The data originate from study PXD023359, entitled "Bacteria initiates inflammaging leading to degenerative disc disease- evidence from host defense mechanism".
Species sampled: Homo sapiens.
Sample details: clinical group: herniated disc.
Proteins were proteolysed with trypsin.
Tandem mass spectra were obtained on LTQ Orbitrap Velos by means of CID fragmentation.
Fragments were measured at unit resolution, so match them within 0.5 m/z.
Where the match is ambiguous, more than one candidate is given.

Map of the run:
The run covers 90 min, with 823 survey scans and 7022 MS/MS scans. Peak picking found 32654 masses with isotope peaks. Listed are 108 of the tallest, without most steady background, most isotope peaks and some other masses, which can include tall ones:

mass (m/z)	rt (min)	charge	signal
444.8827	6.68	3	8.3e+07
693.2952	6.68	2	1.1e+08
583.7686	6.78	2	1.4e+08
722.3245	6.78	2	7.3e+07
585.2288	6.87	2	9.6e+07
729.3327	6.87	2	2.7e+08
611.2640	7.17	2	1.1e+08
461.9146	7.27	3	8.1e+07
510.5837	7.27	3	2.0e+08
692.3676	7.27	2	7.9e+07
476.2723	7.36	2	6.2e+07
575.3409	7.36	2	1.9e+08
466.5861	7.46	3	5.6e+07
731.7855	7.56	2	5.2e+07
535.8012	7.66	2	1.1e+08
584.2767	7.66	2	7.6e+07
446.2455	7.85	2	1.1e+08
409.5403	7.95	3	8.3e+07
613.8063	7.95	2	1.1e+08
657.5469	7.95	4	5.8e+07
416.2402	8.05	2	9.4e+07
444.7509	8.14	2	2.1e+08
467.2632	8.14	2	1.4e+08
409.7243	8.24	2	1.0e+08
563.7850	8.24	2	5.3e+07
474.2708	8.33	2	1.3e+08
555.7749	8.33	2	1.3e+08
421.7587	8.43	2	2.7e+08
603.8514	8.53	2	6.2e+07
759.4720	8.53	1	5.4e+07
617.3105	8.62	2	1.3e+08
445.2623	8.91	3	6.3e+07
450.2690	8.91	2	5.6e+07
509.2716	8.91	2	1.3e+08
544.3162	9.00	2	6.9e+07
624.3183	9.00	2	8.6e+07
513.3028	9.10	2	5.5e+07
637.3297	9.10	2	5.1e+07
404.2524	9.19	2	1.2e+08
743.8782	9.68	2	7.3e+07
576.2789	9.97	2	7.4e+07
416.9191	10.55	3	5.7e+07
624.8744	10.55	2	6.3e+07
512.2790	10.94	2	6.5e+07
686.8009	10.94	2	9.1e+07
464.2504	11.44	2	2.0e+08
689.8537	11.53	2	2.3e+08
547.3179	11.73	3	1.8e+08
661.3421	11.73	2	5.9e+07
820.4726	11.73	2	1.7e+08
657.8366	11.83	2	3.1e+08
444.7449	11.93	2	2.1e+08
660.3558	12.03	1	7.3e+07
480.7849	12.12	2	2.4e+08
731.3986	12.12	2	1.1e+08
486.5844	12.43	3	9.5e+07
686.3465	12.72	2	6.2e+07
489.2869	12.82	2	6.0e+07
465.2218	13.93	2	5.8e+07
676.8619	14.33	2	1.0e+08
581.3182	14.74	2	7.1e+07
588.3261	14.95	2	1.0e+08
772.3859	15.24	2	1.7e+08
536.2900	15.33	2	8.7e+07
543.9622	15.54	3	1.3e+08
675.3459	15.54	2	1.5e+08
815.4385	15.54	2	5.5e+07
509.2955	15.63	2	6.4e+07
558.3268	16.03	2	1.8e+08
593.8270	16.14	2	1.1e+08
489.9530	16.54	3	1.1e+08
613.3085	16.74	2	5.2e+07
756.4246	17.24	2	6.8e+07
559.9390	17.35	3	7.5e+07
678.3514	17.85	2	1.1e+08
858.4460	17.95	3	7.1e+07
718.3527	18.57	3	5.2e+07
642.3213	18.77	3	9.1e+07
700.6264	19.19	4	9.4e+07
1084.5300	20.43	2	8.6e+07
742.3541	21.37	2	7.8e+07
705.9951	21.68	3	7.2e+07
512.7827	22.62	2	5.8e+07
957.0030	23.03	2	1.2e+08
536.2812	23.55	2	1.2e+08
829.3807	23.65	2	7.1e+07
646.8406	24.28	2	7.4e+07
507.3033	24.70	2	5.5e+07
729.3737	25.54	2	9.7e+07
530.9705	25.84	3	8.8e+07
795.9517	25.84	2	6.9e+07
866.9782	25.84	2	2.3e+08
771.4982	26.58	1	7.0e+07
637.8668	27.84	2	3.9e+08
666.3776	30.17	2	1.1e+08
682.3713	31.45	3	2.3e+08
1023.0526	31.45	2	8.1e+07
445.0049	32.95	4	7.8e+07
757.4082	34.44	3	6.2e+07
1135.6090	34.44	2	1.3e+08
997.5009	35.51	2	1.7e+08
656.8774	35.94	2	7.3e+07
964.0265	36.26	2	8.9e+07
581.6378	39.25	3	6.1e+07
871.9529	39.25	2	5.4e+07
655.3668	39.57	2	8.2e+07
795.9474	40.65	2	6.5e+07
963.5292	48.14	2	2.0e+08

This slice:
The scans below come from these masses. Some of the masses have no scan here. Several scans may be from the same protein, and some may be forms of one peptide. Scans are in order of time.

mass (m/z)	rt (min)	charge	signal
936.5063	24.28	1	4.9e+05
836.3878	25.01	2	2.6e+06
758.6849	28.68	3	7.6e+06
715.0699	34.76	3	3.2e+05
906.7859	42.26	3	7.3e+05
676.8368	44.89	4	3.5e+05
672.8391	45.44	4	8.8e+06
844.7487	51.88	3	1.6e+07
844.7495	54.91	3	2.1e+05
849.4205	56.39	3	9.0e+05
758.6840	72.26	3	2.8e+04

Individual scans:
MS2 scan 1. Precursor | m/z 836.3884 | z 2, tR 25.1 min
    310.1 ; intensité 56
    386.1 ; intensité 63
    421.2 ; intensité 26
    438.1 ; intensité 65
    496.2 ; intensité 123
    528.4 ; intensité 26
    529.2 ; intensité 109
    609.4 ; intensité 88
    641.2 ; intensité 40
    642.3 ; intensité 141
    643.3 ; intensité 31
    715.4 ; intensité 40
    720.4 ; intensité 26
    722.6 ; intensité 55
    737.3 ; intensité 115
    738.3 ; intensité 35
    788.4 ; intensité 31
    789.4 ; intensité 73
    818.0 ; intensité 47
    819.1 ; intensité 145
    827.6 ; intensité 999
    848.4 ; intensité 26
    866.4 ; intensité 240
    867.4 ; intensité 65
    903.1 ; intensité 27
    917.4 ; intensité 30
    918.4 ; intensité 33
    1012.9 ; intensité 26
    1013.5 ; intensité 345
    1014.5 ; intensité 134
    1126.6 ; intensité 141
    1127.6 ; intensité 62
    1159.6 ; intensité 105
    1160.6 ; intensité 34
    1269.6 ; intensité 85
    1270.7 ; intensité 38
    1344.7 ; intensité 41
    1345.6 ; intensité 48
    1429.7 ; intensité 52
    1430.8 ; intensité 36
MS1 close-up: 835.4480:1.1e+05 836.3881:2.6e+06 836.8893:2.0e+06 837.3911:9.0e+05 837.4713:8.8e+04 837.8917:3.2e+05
Call: QNC[Carbamidomethyl]E[Methyl]LFEQLGEYK, 90%
Source protein: Albumin (ALB, P02768)
Annotation:
y2	310.1
b3-NH3	386.1
y3-H2O	421.2
y4	496.2
b4-NH3	529.2
y5	609.4
b5-H2O	641.2
b5-NH3	642.3
b5-NH3 isotope	643.3
y11++	715.4
y6-NH3	720.4
y6	737.3
y6 isotope	738.3
b6-H2O	788.4
b6-NH3	789.4
precursor-H2O++	827.6
y7-H2O	848.4
y7	866.4
y7 isotope	867.4
b7-H2O	917.4
b7-NH3	918.4
y8	1013.5
y8 isotope	1014.5
y9	1126.6
y9 isotope	1127.6
b9-NH3	1159.6
b9-NH3 isotope	1160.6
y10	1269.6
y10 isotope	1270.7
b11-H2O	1344.7
b11-NH3	1345.6
y11	1429.7
y11 isotope	1430.8

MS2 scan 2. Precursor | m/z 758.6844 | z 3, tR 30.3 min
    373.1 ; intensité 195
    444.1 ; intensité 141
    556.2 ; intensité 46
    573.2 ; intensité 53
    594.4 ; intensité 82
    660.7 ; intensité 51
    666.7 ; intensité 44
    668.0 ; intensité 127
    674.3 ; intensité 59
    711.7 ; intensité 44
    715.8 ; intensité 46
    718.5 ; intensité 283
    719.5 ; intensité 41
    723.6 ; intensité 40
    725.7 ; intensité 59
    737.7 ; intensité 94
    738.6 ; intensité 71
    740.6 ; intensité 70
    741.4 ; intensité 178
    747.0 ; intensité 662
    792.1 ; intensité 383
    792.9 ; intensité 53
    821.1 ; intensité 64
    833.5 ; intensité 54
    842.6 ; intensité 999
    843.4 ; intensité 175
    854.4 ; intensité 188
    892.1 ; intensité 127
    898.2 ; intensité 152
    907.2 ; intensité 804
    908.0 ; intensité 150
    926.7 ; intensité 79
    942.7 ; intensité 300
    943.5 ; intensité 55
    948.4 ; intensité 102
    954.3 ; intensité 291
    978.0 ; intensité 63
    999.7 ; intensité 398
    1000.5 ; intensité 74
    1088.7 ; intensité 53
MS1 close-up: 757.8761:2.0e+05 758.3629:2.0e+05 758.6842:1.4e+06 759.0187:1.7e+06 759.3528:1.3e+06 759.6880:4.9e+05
Call: no confident match

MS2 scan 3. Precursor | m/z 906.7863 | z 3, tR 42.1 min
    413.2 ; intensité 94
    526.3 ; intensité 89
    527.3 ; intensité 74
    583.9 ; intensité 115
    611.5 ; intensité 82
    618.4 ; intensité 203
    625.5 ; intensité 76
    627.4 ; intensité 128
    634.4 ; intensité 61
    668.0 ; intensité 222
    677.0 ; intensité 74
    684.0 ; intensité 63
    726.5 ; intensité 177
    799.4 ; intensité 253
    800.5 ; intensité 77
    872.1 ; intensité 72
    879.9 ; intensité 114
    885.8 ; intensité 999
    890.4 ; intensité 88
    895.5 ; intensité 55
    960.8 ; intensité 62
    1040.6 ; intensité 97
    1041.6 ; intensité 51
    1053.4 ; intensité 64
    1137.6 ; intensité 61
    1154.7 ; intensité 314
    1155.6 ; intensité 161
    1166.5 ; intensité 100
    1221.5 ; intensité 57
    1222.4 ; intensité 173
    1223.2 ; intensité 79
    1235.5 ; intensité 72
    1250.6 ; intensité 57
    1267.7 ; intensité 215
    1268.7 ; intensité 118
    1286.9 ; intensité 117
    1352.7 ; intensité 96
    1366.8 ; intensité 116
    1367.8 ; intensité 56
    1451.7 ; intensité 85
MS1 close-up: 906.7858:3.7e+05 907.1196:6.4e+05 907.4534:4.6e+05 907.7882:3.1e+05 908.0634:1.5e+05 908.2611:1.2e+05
Call: no peptide assigned

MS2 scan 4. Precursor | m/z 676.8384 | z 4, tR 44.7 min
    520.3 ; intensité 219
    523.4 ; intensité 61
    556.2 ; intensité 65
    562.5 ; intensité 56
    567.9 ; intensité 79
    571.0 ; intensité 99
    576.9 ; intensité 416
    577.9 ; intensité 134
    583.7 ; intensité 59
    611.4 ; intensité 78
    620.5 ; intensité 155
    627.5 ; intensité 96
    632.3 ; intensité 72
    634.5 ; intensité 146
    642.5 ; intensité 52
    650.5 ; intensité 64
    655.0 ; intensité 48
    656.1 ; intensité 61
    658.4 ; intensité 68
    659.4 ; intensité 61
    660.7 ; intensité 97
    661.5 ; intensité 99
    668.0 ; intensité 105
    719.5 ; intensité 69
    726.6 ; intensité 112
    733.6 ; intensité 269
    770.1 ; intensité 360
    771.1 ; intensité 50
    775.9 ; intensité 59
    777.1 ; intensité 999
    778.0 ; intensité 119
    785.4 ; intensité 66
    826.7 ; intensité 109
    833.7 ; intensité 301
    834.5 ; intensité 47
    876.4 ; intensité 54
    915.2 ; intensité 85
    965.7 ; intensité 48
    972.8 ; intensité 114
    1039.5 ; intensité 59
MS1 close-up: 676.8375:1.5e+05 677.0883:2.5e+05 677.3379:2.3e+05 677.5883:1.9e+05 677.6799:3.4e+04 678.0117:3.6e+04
Call: unassigned

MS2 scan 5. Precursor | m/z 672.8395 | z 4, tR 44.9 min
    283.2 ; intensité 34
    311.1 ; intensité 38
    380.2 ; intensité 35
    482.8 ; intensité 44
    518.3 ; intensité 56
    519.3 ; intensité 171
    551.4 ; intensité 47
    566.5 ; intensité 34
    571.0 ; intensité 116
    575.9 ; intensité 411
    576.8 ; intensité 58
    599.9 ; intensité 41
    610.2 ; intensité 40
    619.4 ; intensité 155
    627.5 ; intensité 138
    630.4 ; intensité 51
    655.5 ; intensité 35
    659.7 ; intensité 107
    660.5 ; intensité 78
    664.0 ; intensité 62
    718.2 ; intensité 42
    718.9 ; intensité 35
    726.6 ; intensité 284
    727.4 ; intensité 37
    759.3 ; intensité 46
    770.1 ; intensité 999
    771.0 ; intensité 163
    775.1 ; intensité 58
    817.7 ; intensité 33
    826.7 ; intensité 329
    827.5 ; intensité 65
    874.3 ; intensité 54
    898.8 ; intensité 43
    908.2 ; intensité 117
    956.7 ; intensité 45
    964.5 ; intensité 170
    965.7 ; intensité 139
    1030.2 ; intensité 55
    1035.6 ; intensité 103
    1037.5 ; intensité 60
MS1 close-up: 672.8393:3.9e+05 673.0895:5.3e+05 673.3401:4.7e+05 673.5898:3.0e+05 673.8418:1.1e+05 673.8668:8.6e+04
Call: RMPC[Propionamide]AEDYLSVVLNQLC[Carbamidomethyl]VLHEK, 35%
Source protein: Albumin (ALB, P02768), if the peptide is right
Annotation:
b6++	380.2
b8++	519.3
y9++	571.0
b9++	575.9
b10++	619.4
y10++	627.5
b5	630.4
b11-H2O++	659.7
y12++	726.6
b6	759.3
y13++	770.1
b13++	775.1
y14++	826.7
b7	874.3
y15++	908.2
y17++	1030.2
b8	1037.5

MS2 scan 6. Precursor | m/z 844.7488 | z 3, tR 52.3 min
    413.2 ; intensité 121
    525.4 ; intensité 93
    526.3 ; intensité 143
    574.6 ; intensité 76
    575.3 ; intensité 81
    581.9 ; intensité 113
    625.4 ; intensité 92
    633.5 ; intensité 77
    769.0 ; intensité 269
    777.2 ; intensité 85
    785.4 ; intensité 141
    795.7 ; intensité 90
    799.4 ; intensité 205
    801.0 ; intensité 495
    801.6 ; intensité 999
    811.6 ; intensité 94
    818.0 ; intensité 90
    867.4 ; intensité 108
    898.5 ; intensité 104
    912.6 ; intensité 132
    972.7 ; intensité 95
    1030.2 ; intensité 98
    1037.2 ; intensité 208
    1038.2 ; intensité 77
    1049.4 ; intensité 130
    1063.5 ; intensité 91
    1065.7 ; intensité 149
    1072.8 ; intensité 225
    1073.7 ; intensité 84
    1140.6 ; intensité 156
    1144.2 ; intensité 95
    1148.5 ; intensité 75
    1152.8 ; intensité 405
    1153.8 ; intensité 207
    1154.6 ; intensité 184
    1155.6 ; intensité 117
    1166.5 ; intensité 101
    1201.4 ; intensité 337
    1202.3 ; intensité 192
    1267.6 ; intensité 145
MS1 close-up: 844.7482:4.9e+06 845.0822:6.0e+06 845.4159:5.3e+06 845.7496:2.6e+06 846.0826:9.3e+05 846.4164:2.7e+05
Call: MPC[Carbamidomethyl]AEDYLSVVLNQLC[Propionamide]VLHEK, 75%
Source protein: Albumin (ALB, P02768), if the peptide is right
Annotation:
y3	413.2
y4	526.3
b10-H2O++	574.6
y5	625.4
b11++	633.5
y13++	777.2
y6	799.4
y20+++	801.0
b15++	867.4
y7	912.6
y16++	972.7
y17++	1037.2
b9-H2O	1049.4
y18-H2O++	1063.5
y18++	1072.8
b10-H2O	1148.5
y19++	1152.8
y9	1154.6
y9 isotope	1155.6
b10	1166.5
y20++	1201.4
y10	1267.6

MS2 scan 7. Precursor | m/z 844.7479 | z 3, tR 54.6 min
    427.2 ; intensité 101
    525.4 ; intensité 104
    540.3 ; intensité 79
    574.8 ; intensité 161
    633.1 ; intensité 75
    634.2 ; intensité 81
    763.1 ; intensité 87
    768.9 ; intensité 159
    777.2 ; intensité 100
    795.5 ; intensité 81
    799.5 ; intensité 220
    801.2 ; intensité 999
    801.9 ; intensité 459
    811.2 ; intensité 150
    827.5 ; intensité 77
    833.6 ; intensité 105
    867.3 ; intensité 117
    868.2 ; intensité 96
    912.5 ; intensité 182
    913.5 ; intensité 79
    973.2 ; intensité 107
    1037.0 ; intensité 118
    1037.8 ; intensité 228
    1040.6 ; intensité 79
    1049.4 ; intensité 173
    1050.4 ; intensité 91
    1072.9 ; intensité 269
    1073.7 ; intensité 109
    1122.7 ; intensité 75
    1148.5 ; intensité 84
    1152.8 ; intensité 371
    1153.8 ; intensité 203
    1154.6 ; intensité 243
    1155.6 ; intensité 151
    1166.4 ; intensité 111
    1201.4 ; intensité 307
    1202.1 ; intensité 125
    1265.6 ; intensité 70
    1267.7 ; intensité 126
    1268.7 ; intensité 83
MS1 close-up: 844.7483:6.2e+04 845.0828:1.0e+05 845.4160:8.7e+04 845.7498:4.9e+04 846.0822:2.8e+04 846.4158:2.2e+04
Call: MPC[Carbamidomethyl]AEDYLSVVLNQLC[Carbamidomethyl]VLHE[Methyl]K, 85%
Source protein: Albumin (ALB, P02768)
Annotation:
y3	427.2
y4	540.3
b10-H2O++	574.8
b11++	633.1
y10++	634.2
y13++	777.2
y6	799.5
y20+++	801.2
b14-H2O++	801.9
b14++	811.2
y14++	833.6
b7	867.3
y7	912.5
y7 isotope	913.5
y17++	1037.0
y8	1040.6
b9-H2O	1049.4
b9-H2O isotope	1050.4
y18++	1072.9
b10-H2O	1148.5
y19++	1152.8
y9	1154.6
y9 isotope	1155.6
b10	1166.4
y20++	1201.4
b11	1265.6
y10	1267.7
y10 isotope	1268.7

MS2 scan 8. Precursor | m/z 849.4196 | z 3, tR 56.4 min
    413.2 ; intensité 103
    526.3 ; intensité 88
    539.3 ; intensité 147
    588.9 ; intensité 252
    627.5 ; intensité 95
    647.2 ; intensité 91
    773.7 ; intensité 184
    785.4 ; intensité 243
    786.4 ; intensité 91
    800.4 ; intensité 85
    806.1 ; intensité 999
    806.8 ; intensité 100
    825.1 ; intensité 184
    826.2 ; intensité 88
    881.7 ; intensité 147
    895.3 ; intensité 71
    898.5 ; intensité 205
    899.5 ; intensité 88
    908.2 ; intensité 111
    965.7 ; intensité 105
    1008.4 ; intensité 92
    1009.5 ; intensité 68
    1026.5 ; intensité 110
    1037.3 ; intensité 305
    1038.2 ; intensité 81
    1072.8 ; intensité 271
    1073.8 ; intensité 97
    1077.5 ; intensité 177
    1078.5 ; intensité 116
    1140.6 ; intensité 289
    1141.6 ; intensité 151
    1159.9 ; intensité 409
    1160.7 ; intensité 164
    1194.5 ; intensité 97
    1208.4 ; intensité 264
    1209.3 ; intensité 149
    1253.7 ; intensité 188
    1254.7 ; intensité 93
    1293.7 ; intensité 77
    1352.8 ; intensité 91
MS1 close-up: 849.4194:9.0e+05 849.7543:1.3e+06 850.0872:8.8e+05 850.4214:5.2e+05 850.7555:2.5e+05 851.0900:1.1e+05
Call: unidentified

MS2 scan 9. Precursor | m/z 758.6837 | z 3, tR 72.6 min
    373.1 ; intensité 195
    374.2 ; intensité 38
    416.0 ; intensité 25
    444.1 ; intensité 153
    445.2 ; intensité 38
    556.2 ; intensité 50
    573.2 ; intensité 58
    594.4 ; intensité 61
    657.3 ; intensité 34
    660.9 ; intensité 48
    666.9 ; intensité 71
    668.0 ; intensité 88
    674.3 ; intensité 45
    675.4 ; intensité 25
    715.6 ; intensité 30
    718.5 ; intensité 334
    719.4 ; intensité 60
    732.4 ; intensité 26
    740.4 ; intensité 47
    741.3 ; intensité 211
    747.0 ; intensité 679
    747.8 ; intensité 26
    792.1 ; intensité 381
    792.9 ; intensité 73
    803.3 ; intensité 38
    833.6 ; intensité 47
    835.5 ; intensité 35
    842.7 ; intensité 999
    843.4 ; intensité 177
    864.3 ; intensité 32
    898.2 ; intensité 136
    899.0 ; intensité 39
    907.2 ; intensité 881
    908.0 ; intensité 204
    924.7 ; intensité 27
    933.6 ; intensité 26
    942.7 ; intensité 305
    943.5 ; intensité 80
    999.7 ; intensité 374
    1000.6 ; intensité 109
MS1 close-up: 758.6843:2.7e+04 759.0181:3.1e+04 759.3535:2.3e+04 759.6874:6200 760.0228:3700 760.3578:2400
Call: EFNAETFTFHADIC[Carbamidomethyl]TLSE[Methyl]K, 45% / EFNAETFTFHAD[Methyl]IC[Carbamidomethyl]TLSEK, 35%
Positional isomers that this scan does not fully resolve.
Source protein: Albumin (ALB, P02768), if the peptide is right
Annotation under the best match:
b3-H2O	373.1
b4-H2O	444.1
y10++	594.4
y11++	668.0
b6-H2O	674.3
b6-H2O isotope	675.4
y12++	718.5
y13++	792.1
y14++ or b14++	842.7
y7	864.3
y15-H2O++	898.2
y15++	907.2
y16++	942.7
y17++	999.7

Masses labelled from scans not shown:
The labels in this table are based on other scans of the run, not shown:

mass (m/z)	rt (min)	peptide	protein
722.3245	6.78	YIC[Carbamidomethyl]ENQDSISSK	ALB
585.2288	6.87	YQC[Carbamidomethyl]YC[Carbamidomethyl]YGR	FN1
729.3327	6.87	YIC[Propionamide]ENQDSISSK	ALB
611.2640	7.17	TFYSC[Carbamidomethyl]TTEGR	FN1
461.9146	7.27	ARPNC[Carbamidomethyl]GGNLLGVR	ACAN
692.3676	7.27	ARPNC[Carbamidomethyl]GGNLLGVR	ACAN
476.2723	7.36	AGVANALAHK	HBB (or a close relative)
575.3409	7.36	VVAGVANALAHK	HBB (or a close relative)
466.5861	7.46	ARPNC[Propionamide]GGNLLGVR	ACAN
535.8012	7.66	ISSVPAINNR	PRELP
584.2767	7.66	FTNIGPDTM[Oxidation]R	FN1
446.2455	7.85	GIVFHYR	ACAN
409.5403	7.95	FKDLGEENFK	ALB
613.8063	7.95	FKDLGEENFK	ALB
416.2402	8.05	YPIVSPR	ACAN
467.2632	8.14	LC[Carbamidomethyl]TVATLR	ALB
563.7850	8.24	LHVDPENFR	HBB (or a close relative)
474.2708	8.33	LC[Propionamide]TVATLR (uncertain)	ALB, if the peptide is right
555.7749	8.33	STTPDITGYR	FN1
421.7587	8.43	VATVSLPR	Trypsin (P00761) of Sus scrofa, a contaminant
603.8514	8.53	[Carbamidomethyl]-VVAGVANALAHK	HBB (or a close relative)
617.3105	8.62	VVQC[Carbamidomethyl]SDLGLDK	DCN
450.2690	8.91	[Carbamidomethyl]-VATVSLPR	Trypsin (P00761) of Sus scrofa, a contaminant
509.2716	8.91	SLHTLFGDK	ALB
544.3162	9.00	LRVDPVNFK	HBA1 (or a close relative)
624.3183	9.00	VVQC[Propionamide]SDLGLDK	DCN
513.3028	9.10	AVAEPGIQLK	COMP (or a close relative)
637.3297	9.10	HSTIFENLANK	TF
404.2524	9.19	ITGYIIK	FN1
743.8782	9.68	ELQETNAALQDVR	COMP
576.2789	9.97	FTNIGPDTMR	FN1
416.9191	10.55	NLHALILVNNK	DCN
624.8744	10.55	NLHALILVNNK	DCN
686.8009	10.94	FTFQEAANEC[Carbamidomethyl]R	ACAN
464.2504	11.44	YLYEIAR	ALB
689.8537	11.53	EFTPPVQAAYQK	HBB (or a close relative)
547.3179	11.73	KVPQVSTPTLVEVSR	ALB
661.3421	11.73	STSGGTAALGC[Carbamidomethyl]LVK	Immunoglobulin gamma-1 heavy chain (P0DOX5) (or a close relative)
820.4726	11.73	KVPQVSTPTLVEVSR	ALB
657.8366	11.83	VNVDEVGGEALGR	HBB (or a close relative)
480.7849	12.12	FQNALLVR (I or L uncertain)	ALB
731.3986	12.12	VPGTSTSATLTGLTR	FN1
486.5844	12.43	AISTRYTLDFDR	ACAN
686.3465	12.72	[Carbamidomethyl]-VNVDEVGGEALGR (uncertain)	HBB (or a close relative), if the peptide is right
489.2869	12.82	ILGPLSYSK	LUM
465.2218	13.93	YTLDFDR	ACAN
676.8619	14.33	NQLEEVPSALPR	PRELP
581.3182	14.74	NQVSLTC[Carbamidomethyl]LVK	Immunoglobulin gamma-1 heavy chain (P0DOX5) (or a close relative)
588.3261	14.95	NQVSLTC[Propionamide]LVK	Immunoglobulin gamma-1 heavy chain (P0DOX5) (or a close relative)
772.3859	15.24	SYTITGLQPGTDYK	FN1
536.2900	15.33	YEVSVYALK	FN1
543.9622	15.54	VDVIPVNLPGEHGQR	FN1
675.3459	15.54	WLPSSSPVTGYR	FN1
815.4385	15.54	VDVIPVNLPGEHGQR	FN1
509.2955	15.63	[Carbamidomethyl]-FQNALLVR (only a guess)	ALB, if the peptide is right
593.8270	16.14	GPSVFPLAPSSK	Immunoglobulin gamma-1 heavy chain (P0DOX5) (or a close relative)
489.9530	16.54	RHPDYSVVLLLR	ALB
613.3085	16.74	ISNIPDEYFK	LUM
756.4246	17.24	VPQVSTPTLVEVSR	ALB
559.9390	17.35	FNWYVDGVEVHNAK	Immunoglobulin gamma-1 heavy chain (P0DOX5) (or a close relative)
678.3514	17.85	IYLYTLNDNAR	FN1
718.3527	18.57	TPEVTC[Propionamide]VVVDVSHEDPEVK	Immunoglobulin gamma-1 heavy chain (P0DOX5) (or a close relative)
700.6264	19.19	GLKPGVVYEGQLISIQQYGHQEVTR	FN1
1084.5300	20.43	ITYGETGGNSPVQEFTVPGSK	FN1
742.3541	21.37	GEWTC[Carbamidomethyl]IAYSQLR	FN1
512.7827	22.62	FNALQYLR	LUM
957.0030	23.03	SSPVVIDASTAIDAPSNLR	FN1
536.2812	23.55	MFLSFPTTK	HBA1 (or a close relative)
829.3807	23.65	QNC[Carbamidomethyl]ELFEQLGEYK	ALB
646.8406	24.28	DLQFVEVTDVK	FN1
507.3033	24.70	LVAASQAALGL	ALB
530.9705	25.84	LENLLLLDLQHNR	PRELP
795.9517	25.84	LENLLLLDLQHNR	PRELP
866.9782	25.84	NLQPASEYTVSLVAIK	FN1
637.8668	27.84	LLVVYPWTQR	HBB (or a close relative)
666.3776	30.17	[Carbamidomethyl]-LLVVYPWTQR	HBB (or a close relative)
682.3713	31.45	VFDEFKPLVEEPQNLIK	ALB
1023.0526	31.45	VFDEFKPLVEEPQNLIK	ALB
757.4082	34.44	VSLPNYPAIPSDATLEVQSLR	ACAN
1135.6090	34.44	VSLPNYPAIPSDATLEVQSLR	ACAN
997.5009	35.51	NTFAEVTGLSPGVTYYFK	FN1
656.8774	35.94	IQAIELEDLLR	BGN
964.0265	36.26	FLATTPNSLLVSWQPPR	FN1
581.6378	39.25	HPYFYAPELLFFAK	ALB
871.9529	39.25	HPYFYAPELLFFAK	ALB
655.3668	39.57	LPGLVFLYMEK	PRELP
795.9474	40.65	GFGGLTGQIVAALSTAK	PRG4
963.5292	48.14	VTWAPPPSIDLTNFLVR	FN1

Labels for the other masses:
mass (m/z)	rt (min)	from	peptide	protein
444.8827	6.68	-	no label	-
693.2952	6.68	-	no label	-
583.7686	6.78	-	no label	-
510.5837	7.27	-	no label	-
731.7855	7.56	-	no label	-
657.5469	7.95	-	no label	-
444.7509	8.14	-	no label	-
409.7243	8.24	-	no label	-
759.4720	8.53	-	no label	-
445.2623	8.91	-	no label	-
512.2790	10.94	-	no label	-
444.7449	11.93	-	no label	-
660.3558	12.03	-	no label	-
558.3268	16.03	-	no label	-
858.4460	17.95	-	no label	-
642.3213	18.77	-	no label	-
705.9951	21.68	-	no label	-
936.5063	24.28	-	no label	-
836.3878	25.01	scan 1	QNC[Carbamidomethyl]E[Methyl]LFEQLGEYK	ALB
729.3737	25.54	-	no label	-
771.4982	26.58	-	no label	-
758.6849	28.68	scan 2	no label	-
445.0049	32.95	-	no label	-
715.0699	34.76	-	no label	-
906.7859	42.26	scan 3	no label	-
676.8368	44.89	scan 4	no label	-
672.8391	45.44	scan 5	RMPC[Propionamide]AEDYLSVVLNQLC[Carbamidomethyl]VLHEK (only a guess)	ALB, if the peptide is right
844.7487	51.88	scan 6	MPC[Carbamidomethyl]AEDYLSVVLNQLC[Propionamide]VLHEK (uncertain)	ALB, if the peptide is right
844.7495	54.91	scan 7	MPC[Carbamidomethyl]AEDYLSVVLNQLC[Carbamidomethyl]VLHE[Methyl]K	ALB
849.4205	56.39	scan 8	no label	-
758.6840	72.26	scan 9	EFNAETFTFHADIC[Carbamidomethyl]TLSE[Methyl]K (only a guess)	ALB, if the peptide is right

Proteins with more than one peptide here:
- Scans 1 and 7: 2 peptides of Albumin (ALB, P02768). These scans cover residues 414-426 and 470-490 of its 609 residues. Scans 5, 6 and 9 may belong here too.